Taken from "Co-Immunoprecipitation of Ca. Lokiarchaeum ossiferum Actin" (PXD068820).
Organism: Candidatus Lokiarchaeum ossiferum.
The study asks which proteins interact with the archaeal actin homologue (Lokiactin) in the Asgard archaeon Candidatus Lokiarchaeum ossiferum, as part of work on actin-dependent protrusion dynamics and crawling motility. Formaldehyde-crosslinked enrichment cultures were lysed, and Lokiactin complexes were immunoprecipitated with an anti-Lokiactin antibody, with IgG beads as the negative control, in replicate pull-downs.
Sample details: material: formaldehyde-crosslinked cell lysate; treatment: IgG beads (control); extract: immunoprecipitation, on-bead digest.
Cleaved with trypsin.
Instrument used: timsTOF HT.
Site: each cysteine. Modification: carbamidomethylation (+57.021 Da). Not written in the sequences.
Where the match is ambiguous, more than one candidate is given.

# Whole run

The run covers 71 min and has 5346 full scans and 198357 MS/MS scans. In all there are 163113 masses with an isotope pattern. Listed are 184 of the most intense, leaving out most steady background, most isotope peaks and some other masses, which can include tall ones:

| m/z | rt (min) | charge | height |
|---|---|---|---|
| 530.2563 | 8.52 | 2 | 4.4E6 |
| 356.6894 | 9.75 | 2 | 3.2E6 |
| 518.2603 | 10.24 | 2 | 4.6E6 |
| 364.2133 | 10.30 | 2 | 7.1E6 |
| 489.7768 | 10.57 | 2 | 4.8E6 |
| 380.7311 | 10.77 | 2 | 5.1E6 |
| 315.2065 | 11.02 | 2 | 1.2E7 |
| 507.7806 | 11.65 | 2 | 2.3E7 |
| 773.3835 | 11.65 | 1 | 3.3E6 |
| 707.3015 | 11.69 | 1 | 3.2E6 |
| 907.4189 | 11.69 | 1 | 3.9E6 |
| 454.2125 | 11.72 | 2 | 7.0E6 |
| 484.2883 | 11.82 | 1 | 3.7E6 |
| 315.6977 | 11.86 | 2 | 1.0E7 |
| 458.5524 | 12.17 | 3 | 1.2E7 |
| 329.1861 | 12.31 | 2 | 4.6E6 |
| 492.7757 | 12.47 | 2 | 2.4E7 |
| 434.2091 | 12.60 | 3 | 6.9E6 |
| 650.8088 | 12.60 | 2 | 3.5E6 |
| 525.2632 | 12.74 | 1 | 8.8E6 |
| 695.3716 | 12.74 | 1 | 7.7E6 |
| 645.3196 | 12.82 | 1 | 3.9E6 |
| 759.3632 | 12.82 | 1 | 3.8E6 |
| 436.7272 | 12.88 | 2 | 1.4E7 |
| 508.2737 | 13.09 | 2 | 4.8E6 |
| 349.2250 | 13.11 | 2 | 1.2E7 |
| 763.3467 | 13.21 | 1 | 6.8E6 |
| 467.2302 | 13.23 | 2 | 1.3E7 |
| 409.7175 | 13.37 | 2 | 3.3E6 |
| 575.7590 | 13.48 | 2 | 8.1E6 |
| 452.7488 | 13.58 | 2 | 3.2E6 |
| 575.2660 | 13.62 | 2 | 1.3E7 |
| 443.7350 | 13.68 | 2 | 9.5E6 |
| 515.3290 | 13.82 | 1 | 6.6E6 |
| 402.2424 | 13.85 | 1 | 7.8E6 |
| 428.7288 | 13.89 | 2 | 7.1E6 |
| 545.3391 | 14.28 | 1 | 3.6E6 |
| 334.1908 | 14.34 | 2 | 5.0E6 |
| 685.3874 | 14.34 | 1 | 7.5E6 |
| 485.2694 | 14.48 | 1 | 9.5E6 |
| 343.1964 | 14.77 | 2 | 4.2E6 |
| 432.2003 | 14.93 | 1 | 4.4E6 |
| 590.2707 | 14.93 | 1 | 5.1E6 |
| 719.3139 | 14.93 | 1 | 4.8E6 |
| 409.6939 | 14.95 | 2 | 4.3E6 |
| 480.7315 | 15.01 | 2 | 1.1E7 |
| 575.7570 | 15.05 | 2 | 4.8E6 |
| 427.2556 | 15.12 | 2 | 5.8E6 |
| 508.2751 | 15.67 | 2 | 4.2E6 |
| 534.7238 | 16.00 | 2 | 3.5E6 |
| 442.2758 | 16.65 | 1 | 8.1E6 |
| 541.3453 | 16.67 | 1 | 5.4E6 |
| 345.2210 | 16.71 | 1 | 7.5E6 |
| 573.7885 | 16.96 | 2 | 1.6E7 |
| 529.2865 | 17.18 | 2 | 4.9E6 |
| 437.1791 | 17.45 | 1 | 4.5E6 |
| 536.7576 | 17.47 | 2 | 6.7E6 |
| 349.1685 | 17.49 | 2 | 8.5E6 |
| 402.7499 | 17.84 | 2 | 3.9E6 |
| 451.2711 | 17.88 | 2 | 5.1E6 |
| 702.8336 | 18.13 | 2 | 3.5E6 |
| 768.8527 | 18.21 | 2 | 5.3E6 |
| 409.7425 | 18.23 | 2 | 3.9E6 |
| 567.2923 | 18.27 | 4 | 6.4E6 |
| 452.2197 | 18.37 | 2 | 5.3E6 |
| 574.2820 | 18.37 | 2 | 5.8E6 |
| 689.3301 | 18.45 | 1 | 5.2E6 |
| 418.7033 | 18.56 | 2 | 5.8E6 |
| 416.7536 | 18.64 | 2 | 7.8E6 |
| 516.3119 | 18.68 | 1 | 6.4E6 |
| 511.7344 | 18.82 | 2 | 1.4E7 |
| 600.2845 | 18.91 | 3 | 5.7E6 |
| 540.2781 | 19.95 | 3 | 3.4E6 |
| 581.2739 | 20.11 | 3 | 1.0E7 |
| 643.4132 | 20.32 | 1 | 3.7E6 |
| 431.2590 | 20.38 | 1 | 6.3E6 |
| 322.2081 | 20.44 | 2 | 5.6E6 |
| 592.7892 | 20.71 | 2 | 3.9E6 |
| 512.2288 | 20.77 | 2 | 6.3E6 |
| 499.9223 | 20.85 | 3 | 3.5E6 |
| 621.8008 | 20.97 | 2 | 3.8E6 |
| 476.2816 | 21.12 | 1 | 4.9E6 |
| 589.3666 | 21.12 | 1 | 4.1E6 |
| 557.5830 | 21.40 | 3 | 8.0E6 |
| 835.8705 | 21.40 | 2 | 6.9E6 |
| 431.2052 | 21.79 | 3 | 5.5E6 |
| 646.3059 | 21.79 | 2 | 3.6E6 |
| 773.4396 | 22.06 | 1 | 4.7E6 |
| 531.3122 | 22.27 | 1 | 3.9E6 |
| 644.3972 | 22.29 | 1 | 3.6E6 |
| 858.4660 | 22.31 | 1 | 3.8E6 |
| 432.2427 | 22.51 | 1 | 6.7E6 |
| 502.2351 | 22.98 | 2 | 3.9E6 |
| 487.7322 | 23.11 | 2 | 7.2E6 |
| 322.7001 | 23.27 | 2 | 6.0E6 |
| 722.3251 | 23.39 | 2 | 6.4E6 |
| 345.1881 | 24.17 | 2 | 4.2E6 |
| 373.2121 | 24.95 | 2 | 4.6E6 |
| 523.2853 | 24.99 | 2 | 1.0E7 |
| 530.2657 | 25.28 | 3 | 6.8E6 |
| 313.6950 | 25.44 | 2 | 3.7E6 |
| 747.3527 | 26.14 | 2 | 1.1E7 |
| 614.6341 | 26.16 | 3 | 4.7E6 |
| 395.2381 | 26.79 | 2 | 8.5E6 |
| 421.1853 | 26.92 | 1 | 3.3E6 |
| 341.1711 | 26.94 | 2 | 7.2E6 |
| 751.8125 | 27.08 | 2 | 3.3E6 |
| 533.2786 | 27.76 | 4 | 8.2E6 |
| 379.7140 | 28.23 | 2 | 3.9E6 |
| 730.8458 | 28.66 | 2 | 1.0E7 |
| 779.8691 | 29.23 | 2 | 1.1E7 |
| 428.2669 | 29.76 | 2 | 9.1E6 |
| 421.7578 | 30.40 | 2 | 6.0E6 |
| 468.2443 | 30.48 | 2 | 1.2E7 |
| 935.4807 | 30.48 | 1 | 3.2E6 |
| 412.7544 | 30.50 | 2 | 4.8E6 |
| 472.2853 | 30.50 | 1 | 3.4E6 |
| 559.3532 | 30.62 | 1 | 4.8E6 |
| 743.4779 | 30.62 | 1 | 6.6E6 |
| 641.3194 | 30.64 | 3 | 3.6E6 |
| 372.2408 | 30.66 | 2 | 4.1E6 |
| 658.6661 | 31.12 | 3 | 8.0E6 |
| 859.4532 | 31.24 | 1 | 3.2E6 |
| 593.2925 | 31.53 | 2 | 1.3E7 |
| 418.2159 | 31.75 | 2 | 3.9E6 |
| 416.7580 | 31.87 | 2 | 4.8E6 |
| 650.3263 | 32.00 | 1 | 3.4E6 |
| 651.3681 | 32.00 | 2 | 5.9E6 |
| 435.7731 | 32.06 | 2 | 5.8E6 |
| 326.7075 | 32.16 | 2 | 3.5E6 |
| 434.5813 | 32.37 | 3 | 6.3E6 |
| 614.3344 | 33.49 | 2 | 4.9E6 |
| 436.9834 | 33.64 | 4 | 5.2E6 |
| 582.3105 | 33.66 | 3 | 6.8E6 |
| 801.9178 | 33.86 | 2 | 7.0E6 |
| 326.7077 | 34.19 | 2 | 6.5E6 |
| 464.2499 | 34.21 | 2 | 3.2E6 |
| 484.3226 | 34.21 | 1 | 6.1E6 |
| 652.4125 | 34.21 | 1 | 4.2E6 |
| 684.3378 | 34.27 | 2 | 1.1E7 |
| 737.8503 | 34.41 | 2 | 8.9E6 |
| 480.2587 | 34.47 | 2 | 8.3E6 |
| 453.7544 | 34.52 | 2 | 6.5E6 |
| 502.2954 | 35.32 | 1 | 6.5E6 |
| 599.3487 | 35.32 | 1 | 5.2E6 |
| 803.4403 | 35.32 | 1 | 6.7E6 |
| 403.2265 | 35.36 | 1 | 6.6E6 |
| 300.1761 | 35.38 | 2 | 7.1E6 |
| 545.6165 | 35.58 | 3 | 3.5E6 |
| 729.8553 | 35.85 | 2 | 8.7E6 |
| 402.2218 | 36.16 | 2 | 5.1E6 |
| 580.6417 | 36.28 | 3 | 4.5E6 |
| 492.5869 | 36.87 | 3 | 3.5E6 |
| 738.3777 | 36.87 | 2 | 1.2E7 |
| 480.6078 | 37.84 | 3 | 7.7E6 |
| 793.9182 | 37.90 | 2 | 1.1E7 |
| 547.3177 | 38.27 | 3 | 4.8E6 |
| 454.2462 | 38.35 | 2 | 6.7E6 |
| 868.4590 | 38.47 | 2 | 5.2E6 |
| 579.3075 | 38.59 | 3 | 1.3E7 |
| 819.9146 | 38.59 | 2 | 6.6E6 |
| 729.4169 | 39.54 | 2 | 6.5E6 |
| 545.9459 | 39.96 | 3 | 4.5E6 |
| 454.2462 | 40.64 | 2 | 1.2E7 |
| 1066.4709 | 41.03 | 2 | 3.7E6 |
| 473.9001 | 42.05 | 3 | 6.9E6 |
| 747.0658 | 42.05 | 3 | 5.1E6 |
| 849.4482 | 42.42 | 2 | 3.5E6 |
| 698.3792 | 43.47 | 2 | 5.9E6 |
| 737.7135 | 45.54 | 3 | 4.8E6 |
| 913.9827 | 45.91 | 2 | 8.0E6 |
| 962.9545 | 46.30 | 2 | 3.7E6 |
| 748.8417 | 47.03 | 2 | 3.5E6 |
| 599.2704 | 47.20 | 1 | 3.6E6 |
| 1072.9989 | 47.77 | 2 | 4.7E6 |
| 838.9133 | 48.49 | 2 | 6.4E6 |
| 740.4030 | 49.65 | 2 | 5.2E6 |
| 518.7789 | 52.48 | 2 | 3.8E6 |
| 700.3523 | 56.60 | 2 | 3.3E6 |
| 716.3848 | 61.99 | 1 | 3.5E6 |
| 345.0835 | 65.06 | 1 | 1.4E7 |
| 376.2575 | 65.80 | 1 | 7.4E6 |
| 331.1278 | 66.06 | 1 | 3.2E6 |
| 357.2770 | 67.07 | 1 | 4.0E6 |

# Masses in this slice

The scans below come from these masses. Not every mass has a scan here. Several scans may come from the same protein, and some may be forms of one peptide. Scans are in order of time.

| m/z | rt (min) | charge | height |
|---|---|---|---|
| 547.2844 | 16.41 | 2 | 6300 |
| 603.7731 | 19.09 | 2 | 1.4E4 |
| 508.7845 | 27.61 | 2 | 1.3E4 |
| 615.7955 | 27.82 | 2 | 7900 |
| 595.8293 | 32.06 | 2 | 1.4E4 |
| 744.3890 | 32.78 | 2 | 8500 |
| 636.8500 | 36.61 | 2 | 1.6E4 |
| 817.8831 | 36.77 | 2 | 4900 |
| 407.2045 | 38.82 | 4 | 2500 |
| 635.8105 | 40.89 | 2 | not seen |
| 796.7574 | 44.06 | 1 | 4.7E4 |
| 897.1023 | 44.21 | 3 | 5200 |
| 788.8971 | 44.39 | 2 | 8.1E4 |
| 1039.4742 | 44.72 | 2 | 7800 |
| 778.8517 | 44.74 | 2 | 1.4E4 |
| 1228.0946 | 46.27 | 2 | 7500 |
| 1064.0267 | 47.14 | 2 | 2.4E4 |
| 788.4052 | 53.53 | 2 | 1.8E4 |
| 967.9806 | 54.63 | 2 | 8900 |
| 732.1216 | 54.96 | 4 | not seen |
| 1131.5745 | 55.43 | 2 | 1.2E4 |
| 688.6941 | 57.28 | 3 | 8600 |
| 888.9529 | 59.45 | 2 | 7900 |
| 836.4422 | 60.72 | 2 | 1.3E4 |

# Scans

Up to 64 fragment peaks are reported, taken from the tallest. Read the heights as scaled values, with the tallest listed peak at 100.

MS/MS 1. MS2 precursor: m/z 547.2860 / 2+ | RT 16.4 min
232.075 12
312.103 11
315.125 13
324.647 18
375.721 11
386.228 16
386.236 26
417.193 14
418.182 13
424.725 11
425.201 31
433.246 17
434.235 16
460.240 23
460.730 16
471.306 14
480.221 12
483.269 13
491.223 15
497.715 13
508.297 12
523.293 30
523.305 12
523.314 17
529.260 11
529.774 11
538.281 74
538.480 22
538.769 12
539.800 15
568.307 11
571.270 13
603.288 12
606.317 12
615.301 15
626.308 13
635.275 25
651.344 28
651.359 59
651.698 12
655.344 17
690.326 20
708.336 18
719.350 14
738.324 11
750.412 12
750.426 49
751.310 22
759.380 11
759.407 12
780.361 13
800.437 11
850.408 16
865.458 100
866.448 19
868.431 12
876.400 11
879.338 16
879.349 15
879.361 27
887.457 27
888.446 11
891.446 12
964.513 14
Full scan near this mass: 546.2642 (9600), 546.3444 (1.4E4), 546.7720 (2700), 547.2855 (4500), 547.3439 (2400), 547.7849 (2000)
Fragment matches: 386.236: y4, 523.305: y5, 651.359: y6, 750.426: y7, 375.721: y7^2, 865.458: y8, 964.513: y9, 571.270: b5, 708.336: b6, 424.725: y8-NH3^2, 425.201: b4-H2O, 690.326: b6-H2O, 538.281: precursor-H2O^2, 538.769: precursor-NH3^2, 480.221: int DVQH
Leading candidate: EVDVQHPAAK - near certain

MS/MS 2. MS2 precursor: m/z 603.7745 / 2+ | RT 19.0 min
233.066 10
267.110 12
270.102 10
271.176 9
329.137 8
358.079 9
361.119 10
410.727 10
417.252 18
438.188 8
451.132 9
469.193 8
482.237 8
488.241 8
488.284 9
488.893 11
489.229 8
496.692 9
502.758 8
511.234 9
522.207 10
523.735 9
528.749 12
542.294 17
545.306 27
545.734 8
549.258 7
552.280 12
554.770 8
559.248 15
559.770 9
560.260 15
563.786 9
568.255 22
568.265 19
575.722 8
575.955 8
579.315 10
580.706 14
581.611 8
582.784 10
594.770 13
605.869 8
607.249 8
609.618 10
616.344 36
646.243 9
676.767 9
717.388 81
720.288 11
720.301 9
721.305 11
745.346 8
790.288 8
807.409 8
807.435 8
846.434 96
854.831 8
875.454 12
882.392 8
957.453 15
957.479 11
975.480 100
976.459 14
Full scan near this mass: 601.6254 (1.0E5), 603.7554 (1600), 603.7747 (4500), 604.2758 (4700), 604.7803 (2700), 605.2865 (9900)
Fragment matches: 417.252: y3, 545.306: y4, 616.344: y5, 717.388: y6, 846.434: y7, 975.480: y8, 488.241: y8^2, 568.255: y9^2, 361.119: b3, 271.176: y2-NH3, 957.453: y8-H2O, 559.248: y9-H2O^2, 594.770: precursor-H2O^2
Leading candidate: ACEETAQEIR - near certain

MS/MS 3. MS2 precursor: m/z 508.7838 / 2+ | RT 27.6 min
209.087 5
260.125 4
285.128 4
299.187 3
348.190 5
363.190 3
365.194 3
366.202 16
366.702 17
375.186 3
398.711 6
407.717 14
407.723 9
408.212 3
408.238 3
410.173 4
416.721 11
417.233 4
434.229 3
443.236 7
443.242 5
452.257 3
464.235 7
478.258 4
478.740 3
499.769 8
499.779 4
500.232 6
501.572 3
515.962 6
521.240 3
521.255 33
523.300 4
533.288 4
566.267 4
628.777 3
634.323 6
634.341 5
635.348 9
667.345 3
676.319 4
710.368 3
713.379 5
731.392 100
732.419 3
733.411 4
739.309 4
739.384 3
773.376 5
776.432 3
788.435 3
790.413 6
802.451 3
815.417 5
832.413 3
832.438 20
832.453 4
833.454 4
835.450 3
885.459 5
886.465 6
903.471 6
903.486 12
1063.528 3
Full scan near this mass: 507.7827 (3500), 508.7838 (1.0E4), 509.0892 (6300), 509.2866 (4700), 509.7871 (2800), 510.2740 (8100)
Fragment matches: 363.190: y3, 434.229: y4, 521.255: y5, 634.341: y6, 731.392: y7, 366.202: y7^2, 832.438: y8, 416.721: y8^2, 903.471: y9, 713.379: y7-H2O, 815.417: y8-NH3, 407.717: y8-H2O^2, 408.212: y8-NH3^2, 885.459: y9-H2O, 886.465: y9-NH3, 443.236: y9-H2O^2, 499.779: precursor-H2O^2, 260.125: int SAT
Leading candidate: IATPISATDK - near certain

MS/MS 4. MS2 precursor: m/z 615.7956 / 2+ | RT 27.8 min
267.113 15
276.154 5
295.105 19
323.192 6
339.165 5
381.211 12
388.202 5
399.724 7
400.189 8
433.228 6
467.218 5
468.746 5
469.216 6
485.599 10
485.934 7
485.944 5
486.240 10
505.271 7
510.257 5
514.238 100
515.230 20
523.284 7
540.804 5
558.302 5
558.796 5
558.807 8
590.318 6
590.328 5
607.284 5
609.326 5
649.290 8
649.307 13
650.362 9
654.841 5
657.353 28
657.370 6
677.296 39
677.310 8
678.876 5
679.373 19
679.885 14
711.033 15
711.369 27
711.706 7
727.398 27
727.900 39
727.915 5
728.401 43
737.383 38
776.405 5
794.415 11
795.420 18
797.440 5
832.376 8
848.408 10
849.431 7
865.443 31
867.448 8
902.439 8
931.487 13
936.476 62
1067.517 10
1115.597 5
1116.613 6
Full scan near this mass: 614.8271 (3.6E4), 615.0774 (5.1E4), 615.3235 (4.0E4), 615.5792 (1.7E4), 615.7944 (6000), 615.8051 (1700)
Fragment matches: 381.211: y3, 510.257: y4, 609.326: y5, 737.383: y7, 865.443: y8, 433.228: y8^2, 936.476: y9, 468.746: y9^2, 1067.517: y10, 848.408: y8-NH3, 832.376: b8-H2O, 267.113: a2, 607.284: precursor-NH3^2
Leading candidate: YMAQGAVEYAK - near certain

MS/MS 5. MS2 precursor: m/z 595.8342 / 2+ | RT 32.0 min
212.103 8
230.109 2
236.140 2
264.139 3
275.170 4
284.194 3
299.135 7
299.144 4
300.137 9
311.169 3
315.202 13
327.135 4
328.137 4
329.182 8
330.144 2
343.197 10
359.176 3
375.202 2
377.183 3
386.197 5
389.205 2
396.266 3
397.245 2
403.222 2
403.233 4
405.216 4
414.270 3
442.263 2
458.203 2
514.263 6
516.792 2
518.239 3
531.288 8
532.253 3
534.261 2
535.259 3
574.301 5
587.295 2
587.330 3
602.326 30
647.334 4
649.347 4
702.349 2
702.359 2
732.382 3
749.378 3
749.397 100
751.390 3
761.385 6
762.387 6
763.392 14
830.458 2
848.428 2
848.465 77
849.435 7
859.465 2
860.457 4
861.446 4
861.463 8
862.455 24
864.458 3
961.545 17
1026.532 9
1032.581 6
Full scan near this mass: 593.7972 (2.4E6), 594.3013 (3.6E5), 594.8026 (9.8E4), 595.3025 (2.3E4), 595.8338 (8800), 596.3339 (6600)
Fragment matches: 275.170: y3, 403.233: y4, 531.288: y5, 602.326: y6, 749.397: y7, 375.202: y7^2, 848.465: y8, 961.545: y9, 1032.581: y10, 516.792: y10^2, 343.197: b4, 442.263: b5, 386.197: y4-NH3, 514.263: y5-NH3, 732.382: y7-NH3, 212.103: b3-H2O, 1026.532: b11-H2O, 315.202: a4, 414.270: a5, 284.194: int AIV
Leading candidate: GTAIVFAQQGAK - near certain

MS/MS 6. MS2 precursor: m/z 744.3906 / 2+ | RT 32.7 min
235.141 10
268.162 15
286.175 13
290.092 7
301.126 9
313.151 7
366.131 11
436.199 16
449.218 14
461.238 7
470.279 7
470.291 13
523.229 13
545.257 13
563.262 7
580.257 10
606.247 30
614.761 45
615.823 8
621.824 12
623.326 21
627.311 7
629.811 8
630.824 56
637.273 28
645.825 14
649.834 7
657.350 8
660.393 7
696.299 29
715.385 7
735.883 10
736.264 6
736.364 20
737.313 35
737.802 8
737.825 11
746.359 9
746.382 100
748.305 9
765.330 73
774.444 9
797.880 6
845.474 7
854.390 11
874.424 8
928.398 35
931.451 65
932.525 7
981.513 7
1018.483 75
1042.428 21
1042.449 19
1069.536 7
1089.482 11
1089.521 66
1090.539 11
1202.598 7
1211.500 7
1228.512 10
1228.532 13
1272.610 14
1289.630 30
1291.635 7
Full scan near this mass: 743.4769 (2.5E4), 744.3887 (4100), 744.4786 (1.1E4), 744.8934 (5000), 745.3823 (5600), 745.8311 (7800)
Fragment matches: 874.424: y8, 931.451: y9, 1018.483: y10, 1089.521: y11, 545.257: y11^2, 1202.598: y12, 1289.630: y13, 286.175: b3, 470.291: b5, 1272.610: y13-NH3, 268.162: b3-H2O, 735.883: precursor-NH3^2
Leading candidate: VVSIASGELNDNAAK - very likely

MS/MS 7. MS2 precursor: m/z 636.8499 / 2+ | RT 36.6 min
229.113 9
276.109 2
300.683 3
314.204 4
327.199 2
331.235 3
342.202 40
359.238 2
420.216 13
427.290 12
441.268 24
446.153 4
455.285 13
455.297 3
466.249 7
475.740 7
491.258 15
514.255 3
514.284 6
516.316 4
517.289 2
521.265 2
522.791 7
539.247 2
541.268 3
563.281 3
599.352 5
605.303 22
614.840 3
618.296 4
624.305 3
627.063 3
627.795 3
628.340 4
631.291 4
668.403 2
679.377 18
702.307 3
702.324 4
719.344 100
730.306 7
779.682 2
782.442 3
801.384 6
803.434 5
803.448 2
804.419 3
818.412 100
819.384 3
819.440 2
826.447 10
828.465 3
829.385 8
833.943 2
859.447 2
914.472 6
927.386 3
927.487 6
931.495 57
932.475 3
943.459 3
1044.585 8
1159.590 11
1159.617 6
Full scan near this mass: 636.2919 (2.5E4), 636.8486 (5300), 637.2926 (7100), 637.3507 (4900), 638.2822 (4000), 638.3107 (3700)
Fragment matches: 420.216: y4, 491.258: y5, 605.303: y6, 719.344: y7, 818.412: y8, 931.495: y9, 466.249: y9^2, 1044.585: y10, 522.791: y10^2, 1159.617: y11, 342.202: b3, 455.285: b4, 668.403: b6, 782.442: b7, 702.324: y7-NH3, 801.384: y8-NH3, 914.472: y9-NH3, 514.284: y10-NH3^2, 314.204: a3, 427.290: a4, 628.340: precursor-NH3^2, 441.268: int DILV
Leading candidate: IDILVNNAGTSR - near certain

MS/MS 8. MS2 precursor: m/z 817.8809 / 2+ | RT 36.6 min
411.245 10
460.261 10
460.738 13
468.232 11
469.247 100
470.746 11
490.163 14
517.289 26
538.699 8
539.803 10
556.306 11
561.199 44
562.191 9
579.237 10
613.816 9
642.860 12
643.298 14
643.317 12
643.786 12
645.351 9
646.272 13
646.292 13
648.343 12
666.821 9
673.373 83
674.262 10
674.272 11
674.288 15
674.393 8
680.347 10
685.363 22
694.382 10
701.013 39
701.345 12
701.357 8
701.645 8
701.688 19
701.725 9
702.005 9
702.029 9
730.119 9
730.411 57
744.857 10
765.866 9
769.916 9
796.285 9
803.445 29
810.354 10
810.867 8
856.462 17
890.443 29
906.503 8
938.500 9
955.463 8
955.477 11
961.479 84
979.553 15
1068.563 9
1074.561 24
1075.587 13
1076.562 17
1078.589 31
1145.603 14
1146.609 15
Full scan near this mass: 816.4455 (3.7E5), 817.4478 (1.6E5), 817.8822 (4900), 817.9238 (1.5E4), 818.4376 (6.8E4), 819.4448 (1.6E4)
Fragment matches: 730.411: y7, 890.443: y8, 961.479: y9, 1074.561: y10, 1145.603: y11, 490.163: b5, 561.199: b6, 674.288: b7, 646.292: a7, 1146.609: y11 13C
Leading candidate: DMGGEAIACPASITNK - very likely

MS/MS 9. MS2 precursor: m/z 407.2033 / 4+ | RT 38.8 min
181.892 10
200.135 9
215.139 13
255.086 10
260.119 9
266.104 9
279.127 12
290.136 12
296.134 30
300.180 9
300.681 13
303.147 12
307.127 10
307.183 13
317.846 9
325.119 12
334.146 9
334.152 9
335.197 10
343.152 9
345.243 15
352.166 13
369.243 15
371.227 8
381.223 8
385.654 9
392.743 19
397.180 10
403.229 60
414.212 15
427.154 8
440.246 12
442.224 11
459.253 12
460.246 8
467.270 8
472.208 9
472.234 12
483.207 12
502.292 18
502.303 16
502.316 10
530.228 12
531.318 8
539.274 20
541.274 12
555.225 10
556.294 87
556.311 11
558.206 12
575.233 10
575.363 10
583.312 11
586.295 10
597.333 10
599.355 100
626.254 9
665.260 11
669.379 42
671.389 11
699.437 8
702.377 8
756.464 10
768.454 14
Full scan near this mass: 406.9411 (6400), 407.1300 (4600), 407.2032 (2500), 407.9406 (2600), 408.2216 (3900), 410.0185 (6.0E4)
Fragment matches: 459.253: y3, 556.294: y4, 669.379: y5, 335.197: y5^2, 768.454: y6, 296.134: b3, 558.206: b5, 442.224: y3-NH3, 539.274: y4-NH3, 385.654: b7-NH3^2
Leading candidate: GTHMMTQAVLPHFR - very likely

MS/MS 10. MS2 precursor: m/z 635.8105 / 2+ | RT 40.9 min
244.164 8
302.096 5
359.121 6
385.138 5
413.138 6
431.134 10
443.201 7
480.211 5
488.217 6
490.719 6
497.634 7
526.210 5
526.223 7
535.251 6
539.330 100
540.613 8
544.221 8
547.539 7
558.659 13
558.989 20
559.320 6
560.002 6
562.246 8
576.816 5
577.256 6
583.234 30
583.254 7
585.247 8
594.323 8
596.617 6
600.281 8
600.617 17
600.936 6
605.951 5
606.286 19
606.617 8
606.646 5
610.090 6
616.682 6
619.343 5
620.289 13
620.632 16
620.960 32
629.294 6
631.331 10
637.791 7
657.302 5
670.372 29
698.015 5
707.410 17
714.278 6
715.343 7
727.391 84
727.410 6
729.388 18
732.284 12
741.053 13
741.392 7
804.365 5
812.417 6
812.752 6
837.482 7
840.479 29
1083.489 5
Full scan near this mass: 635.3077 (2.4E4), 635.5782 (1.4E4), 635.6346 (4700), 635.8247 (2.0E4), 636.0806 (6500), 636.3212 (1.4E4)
Fragment matches: 539.330: y5, 670.372: y6, 727.391: y7, 840.479: y8, 302.096: b3, 431.134: b4, 544.221: b5, 732.284: b7, 413.138: b4-H2O, 526.210: b5-H2O, 583.234: b6-H2O, 714.278: b7-H2O
Leading candidate: EGDELGMPGPLR - very likely

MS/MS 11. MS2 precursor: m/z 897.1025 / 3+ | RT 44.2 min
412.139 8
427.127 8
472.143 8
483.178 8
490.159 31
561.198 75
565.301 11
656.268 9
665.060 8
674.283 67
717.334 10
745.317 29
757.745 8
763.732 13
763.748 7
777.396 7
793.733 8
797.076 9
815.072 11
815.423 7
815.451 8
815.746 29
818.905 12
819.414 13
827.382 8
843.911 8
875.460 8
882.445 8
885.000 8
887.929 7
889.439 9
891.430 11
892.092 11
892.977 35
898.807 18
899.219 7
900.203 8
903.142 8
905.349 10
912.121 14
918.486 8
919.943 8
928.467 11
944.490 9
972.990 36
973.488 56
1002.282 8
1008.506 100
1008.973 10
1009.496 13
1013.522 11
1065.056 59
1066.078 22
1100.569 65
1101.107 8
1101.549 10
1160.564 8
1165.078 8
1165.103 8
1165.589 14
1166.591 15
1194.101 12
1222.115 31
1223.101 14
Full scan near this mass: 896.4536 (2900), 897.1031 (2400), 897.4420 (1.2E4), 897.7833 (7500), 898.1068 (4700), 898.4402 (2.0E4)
Against scan 8, this peptide measures about 1054.54 Da heavier. Recurring here: scan 8's b5, b6 and b7.
Fragment matches: 815.451: y7, 944.490: y8, 892.977: y16^2, 972.990: y17^2, 1008.506: y18^2, 1065.056: y19^2, 1100.569: y20^2, 1165.078: y21^2, 1222.115: y23^2, 815.072: y23^3, 490.159: b5, 561.198: b6, 674.283: b7, 745.317: b8, 905.349: b9, 472.143: b5-H2O, 656.268: b7-H2O, 891.430: precursor-NH3^3, 973.488: y17^2 13C, 1165.589: y21^2 13C
Leading candidate: DMGGEAIACPASITNKEEVDNLVQK - very likely

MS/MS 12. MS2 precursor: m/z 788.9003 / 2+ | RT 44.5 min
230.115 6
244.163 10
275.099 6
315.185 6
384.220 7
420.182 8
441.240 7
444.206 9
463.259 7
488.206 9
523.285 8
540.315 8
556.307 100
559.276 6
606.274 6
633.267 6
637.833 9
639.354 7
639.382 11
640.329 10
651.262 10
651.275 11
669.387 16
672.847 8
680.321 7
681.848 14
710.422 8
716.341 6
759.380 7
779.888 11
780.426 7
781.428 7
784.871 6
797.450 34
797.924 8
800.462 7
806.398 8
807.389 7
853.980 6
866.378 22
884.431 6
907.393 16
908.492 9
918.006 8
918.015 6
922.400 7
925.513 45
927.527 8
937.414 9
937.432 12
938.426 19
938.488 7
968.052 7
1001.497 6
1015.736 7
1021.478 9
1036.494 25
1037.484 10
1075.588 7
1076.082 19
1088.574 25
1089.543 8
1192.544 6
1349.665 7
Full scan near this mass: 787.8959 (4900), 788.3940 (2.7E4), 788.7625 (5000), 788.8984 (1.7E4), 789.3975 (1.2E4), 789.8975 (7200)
Fragment matches: 866.378: y7, 937.414: y8, 1036.494: y9, 441.240: b4, 540.315: b5, 639.382: b6, 710.422: b7, 559.276: y10-H2O^2, 523.285: b5-NH3, 779.888: precursor-NH3^2, 938.426: y8 13C
Leading candidate: INVNVVAPGFCETR with an M+1 precursor - likely

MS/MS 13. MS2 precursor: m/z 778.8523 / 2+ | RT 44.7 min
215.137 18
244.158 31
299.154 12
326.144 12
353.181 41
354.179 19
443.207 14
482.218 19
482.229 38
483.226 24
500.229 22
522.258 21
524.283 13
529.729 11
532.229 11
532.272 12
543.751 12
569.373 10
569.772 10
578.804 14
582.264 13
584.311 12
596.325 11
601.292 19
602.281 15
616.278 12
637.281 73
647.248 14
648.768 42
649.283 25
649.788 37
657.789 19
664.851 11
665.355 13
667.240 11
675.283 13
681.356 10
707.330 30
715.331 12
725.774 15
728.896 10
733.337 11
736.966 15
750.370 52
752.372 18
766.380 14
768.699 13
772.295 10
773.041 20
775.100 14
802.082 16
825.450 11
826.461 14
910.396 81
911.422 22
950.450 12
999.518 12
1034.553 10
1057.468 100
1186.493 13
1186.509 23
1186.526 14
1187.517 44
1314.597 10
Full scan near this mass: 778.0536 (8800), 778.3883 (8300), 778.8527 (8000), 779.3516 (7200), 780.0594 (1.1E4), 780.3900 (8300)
Fragment matches: 522.258: y4, 637.281: y5, 750.370: y6, 910.396: y7, 1057.468: y8, 1186.509: y9, 657.789: y10^2, 500.229: b4, 733.337: y6-NH3, 649.283: y10-NH3^2, 353.181: b3-H2O, 482.229: b4-H2O, 215.137: a2, 649.788: y10-NH3^2 13C
Leading candidate: ELQEFCIDYDPK - near certain

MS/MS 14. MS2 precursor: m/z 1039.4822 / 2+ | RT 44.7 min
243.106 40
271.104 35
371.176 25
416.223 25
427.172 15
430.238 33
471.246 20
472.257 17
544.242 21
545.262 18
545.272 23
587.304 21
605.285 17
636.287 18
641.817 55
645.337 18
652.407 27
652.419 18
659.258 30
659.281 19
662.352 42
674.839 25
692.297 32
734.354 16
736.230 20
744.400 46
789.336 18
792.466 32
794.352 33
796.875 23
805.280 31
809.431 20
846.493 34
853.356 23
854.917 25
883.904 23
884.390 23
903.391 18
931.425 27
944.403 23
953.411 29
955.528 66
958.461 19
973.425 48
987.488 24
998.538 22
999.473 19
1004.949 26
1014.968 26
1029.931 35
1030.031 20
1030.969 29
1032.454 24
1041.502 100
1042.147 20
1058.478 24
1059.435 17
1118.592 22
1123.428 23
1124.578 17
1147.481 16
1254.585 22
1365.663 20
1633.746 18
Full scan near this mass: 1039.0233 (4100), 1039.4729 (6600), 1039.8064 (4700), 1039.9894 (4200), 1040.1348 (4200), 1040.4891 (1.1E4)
Fragment matches: 416.223: y4, 545.272: y5, 955.528: y9, 1118.592: y10, 1633.746: y15, 243.106: b2, 659.281: b6, 1123.428: b10, 427.172: b4-H2O, 1030.969: precursor-NH3^2
Leading candidate: NQMAVDEN[Deamidated]GYPLSLEPSGR - toss-up

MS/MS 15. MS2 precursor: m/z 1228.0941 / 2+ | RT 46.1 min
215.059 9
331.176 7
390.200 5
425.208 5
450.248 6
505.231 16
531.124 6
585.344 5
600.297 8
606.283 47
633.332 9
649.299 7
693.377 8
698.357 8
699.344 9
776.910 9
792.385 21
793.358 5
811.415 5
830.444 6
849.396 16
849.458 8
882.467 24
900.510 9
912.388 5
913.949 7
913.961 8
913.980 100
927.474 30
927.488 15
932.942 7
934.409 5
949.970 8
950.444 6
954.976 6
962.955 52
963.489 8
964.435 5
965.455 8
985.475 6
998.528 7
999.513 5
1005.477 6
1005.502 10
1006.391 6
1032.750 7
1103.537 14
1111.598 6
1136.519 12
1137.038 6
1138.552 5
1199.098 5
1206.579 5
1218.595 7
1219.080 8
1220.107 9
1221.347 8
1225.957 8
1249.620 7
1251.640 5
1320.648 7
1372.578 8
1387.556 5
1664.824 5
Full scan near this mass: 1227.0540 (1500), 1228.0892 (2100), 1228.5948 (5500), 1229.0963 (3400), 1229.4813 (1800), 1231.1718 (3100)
Fragment matches: 505.231: y4, 606.283: y5, 792.385: y7, 1005.502: y10, 1136.519: y11, 1249.620: y12, 985.475: y18^2, 849.396: b8, 950.444: b9, 1206.579: b11, 1219.080: precursor-H2O^2
Leading candidate: LAAETAYETQQLMGGVSVTDNTR - very likely

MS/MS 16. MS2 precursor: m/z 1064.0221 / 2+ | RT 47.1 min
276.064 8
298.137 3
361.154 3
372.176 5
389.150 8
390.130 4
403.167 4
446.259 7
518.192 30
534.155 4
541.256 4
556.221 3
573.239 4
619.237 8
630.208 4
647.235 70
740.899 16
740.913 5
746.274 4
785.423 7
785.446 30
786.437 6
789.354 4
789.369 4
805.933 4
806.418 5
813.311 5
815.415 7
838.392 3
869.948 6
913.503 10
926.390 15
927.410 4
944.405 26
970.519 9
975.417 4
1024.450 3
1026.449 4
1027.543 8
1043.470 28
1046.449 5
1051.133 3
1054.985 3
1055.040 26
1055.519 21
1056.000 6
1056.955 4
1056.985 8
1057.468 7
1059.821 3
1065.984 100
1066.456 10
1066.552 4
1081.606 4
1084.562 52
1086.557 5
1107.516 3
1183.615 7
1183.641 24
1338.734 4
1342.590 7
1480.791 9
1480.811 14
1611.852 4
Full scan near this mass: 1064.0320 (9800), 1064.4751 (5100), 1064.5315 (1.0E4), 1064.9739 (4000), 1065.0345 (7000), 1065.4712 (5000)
Fragment matches: 446.259: y4, 785.446: y7, 913.503: y9, 970.519: y10, 1027.543: y11, 1084.562: y12, 1183.641: y13, 1480.791: y16, 740.899: y16^2, 869.948: y18^2, 276.064: b2, 389.150: b3, 518.192: b4, 647.235: b5, 944.405: b8, 1043.470: b9, 1342.590: b14, 1066.552: y12-H2O, 813.311: b7-H2O, 926.390: b8-H2O, 361.154: a3, 619.237: a5, 1055.519: precursor-NH3^2, 298.137: int APE, 372.176: int IEE, 403.167: int CIE
Leading candidate: DCIEEPSIVGGGGAPELEVAK - near certain

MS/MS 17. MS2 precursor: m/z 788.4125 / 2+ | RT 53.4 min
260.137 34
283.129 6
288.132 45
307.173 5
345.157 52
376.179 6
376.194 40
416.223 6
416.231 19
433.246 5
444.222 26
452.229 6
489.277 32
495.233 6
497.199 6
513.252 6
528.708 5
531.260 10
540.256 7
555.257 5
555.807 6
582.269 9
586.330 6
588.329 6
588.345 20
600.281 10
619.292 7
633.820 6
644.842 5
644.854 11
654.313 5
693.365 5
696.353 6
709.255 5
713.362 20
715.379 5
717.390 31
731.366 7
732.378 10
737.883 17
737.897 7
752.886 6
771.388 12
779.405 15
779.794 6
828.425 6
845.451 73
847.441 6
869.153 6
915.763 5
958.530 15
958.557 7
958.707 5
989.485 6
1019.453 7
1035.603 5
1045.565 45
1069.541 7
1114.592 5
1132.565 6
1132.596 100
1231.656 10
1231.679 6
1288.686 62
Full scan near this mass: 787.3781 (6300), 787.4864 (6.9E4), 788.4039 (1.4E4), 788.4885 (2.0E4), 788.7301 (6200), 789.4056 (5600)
Fragment matches: 376.194: y4, 489.277: y5, 588.345: y6, 717.390: y7, 845.451: y8, 958.530: y9, 1045.565: y10, 1132.596: y11, 1231.656: y12, 1288.686: y13, 644.842: y13^2, 737.883: y14^2, 288.132: b2, 345.157: b3, 444.222: b4, 531.260: b5, 731.366: b7, 828.425: y8-NH3, 1114.592: y11-H2O, 513.252: b5-H2O, 600.281: b6-H2O, 713.362: b7-H2O, 1069.541: b10-H2O, 260.137: a2, 416.231: a4, 779.405: precursor-H2O^2
Leading candidate: TWGVSSIQEVIGGSR - near certain

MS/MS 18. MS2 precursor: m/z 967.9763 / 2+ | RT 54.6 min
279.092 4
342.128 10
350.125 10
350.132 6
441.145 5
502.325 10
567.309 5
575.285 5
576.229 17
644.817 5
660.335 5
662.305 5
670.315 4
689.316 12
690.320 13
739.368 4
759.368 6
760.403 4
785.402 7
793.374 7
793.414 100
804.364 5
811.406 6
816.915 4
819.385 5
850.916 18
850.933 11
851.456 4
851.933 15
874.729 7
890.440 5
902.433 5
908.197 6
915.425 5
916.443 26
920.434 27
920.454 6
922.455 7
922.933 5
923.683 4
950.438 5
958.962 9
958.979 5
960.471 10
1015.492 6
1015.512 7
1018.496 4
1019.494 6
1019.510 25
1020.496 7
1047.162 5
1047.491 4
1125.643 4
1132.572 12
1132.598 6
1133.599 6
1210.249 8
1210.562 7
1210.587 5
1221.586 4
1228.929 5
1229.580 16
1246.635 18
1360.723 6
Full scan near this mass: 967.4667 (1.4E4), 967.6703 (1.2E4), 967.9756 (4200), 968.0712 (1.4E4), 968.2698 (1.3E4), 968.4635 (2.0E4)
Fragment matches: 502.325: y4, 760.403: y6, 920.434: y7, 1019.510: y8, 1132.598: y9, 1246.635: y10, 793.414: y13^2, 850.916: y14^2, 350.132: b3, 576.229: b5, 689.316: b6, 916.443: b8, 1015.512: b9, 902.433: y7-H2O, 958.962: precursor-H2O^2, 342.128: int DPE, 1133.599: y9 13C
Leading candidate: AYDPEINLVCEELIEK - near certain

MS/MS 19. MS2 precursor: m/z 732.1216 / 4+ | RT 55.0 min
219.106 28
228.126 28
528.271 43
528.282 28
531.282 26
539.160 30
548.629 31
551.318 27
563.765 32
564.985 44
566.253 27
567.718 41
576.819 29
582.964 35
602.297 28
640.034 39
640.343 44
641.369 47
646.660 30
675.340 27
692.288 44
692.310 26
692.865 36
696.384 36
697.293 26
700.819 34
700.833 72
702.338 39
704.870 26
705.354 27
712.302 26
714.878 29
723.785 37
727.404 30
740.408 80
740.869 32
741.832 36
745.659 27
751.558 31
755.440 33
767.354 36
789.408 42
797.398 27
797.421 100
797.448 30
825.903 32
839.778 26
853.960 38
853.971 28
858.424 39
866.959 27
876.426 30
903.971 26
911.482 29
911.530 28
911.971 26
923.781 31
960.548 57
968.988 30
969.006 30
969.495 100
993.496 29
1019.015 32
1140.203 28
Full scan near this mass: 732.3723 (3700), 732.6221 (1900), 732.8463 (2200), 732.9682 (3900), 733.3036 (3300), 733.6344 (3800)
Fragment matches: 704.870: y13^2, 740.408: y14^2, 797.421: y15^2, 853.960: y16^2, 911.482: y17^2, 968.988: y18^2, 528.282: b6, 675.340: b7, 876.426: b9, 858.424: b9-H2O
Leading candidate: ATGANIFSNLDDLNAEGLGHAGLIEERK - very likely

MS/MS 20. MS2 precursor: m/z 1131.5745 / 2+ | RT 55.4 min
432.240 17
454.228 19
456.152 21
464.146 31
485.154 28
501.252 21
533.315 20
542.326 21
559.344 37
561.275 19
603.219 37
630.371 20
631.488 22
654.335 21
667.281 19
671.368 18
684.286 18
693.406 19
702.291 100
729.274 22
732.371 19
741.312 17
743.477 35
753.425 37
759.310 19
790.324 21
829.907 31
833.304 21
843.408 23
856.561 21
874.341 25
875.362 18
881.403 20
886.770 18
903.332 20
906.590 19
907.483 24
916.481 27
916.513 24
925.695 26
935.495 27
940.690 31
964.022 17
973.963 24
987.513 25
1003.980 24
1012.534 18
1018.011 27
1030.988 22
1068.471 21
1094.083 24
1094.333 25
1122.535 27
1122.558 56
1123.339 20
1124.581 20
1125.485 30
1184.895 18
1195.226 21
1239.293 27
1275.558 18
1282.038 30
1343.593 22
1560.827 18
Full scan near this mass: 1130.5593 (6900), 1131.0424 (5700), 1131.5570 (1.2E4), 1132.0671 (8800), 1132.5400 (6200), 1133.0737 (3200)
Fragment matches: 559.344: y5, 630.371: y6, 743.477: y7, 856.561: y8, 1560.827: y16, 603.219: b5, 702.291: b6, 759.310: b7, 874.341: b8, 542.326: y5-NH3, 684.286: b6-H2O, 741.312: b7-H2O, 1122.558: precursor-H2O^2
Leading candidate: TQDEEVGDGTTSSVILAGELLK - very likely

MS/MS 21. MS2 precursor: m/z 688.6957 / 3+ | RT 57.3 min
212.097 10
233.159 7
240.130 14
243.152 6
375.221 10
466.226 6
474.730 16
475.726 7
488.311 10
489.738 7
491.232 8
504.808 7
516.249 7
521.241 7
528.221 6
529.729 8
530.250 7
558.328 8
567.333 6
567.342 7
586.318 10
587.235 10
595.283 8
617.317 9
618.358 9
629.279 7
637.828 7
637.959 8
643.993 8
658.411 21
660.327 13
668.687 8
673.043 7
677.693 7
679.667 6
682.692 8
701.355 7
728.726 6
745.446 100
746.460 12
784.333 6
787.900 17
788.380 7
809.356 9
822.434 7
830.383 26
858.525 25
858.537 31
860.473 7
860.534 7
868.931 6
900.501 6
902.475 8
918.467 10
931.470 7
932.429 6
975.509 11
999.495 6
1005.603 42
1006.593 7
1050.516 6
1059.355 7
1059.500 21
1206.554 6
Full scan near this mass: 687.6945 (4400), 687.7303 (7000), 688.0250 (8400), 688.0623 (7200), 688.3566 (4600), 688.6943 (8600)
Fragment matches: 375.221: y3, 488.311: y4, 658.411: y6, 745.446: y7, 858.525: y8, 1005.603: y9, 567.333: y10^2, 586.318: b6, 701.355: b7, 830.383: b8, 466.226: b9^2, 1059.500: b10, 530.250: b10^2, 1206.554: b11, 660.327: b12^2, 558.328: y10-H2O^2, 240.130: b2-H2O, 521.241: b10-H2O^2, 595.283: b11-NH3^2, 682.692: precursor-H2O^3
Leading candidate: KEGASLDETQFISGLILDK - near certain

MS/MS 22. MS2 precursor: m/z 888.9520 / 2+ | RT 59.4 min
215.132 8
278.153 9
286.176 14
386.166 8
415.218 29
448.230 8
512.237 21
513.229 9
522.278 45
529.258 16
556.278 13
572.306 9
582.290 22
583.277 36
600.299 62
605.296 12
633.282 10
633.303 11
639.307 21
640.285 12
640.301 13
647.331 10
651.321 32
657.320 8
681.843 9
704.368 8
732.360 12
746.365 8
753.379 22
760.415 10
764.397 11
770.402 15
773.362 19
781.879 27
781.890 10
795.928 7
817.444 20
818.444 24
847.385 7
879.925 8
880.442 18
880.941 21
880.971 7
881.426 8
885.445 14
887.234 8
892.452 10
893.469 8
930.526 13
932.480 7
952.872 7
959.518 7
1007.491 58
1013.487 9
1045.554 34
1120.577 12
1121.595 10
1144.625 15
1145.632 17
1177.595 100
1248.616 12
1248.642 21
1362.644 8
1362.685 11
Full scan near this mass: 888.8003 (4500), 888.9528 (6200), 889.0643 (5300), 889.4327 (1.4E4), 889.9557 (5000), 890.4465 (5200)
Fragment matches: 278.153: y2, 522.278: y4, 651.321: y5, 764.397: y6, 892.452: y7, 1007.491: y8, 1120.577: y9, 1177.595: y10, 1248.642: y11, 1362.685: y12, 681.843: y12^2, 746.365: y13^2, 781.879: y14^2, 286.176: b3, 415.218: b4, 529.258: b5, 600.299: b6, 657.320: b7, 770.402: b8, 885.445: b9, 1013.487: b10, 633.303: y5-H2O, 773.362: y14-NH3^2, 512.237: b5-NH3, 582.290: b6-H2O, 583.277: b6-NH3, 639.307: b7-H2O, 640.301: b7-NH3, 753.379: b8-NH3, 572.306: a6, 880.442: precursor-NH3^2, 386.166: int AENA, 880.941: precursor-NH3^2 13C
Leading candidate: TLAENAGLDQIEMLMK - near certain

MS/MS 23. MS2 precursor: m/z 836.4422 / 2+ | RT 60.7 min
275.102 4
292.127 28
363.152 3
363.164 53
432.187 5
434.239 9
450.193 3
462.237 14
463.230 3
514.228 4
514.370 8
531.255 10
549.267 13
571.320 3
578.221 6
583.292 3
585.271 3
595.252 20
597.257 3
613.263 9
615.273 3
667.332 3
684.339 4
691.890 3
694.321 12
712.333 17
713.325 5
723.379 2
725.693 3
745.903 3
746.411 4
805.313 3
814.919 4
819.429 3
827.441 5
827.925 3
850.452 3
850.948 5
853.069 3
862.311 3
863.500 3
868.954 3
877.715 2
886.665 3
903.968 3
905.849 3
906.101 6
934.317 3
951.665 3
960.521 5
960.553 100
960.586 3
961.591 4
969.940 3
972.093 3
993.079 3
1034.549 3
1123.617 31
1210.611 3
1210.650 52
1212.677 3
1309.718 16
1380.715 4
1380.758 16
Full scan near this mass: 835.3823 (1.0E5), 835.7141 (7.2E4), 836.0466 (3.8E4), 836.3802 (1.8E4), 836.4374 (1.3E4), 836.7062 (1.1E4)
Fragment matches: 514.370: y4, 863.500: y7, 960.553: y8, 1123.617: y9, 1210.650: y10, 1309.718: y11, 1380.758: y12, 292.127: b2, 363.164: b3, 462.237: b4, 549.267: b5, 712.333: b6, 745.903: y13-H2O^2, 275.102: b2-NH3, 531.255: b5-H2O, 694.321: b6-H2O, 434.239: a4, 684.339: a6, 827.441: precursor-H2O^2, 827.925: precursor-NH3^2, 746.411: y13-H2O^2 13C
Leading candidate: YQAVSYPFSDLLIR - near certain

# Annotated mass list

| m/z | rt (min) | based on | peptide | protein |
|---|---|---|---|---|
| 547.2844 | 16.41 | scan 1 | EVDVQHPAAK | Thermosome subunit alpha (A0ABY6HV21) |
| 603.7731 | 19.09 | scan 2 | ACEETAQEIR | L-rhamnose 1-dehydrogenase (NADP(+)) (A0ABY6HQ62) |
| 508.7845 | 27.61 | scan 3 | IATPISATDK | Thermosome subunit alpha (A0ABY6HV21) |
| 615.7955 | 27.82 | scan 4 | YMAQGAVEYAK | Fructose-bisphosphate aldolase class 2 (A0ABY6HN82) |
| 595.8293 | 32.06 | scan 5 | GTAIVFAQQGAK | L-rhamnose 1-dehydrogenase (NADP(+)) (A0ABY6HQ62) |
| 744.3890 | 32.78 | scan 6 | VVSIASGELNDNAAK | Serine--tRNA ligase (A0ABY6HSQ2) |
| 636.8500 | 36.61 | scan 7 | IDILVNNAGTSR | L-rhamnose 1-dehydrogenase (NADP(+)) (A0ABY6HQ62) |
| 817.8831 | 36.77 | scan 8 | DMGGEAIACPASITNK | L-rhamnose 1-dehydrogenase (NADP(+)) (A0ABY6HQ62) |
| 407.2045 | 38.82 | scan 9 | GTHMMTQAVLPHFR | L-rhamnose 1-dehydrogenase (NADP(+)) (A0ABY6HQ62) |
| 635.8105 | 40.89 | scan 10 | EGDELGMPGPLR | L-rhamnose 1-dehydrogenase (NADP(+)) (A0ABY6HQ62) |
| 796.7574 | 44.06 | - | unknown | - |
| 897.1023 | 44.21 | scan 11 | DMGGEAIACPASITNKEEVDNLVQK | L-rhamnose 1-dehydrogenase (NADP(+)) (A0ABY6HQ62) |
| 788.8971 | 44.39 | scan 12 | INVNVVAPGFCETR with an M+1 precursor (uncertain) | L-rhamnose 1-dehydrogenase (NADP(+)) (A0ABY6HQ62), if the peptide is right |
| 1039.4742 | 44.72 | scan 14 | NQMAVDEN[Deamidated]GYPLSLEPSGR (uncertain) | Peptidase S8/S53 domain-containing protein (A0ABY6HNV3), if the peptide is right |
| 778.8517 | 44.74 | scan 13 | ELQEFCIDYDPK | Crotonobetainyl-CoA reductase (A0ABY6HLN8) |
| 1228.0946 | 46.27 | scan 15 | LAAETAYETQQLMGGVSVTDNTR | Crotonobetainyl-CoA reductase (A0ABY6HLN8) |
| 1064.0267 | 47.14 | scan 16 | DCIEEPSIVGGGGAPELEVAK | Thermosome subunit alpha (A0ABY6HV21) |
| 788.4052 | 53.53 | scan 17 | TWGVSSIQEVIGGSR | Crotonobetainyl-CoA reductase (A0ABY6HLN8) |
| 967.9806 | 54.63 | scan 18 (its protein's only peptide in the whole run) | AYDPEINLVCEELIEK | DUF211 domain-containing protein (A0ABY6HPU3) (rests on one peptide) |
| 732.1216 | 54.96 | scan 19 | ATGANIFSNLDDLNAEGLGHAGLIEERK | Thermosome subunit alpha (A0ABY6HV21) |
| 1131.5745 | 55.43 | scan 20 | TQDEEVGDGTTSSVILAGELLK | Thermosome subunit alpha (A0ABY6HV21) |
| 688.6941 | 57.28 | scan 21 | KEGASLDETQFISGLILDK | Thermosome subunit alpha (A0ABY6HV21) |
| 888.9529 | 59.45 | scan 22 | TLAENAGLDQIEMLMK | Thermosome subunit alpha (A0ABY6HV21) |
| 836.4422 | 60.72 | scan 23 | YQAVSYPFSDLLIR | Crotonobetainyl-CoA reductase (A0ABY6HLN8) |

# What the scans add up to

- Scans 1, 3, 16, 19, 20, 21 and 22: 7 peptides of Thermosome subunit alpha (NEF87_003649, A0ABY6HV21). These scans cover residues 71-80, 88-109, 142-151, 205-223, 327-354, 400-420 and 450-465 of its 561 residues.
- Scans 2, 5, 7, 8, 9, 10 and 11: 7 peptides of L-rhamnose 1-dehydrogenase (NADP(+)) (NEF87_001312, A0ABY6HQ62). These scans cover residues 41-52, 62-96, 104-115, 137-150 and 222-233 of its 282 residues. Scan 12 may belong here too.
- Scans 13, 15, 17 and 23: 4 peptides of Crotonobetainyl-CoA reductase (NEF87_000713, A0ABY6HLN8). These scans cover residues 54-65, 309-322, 373-395 and 399-413 of its 431 residues.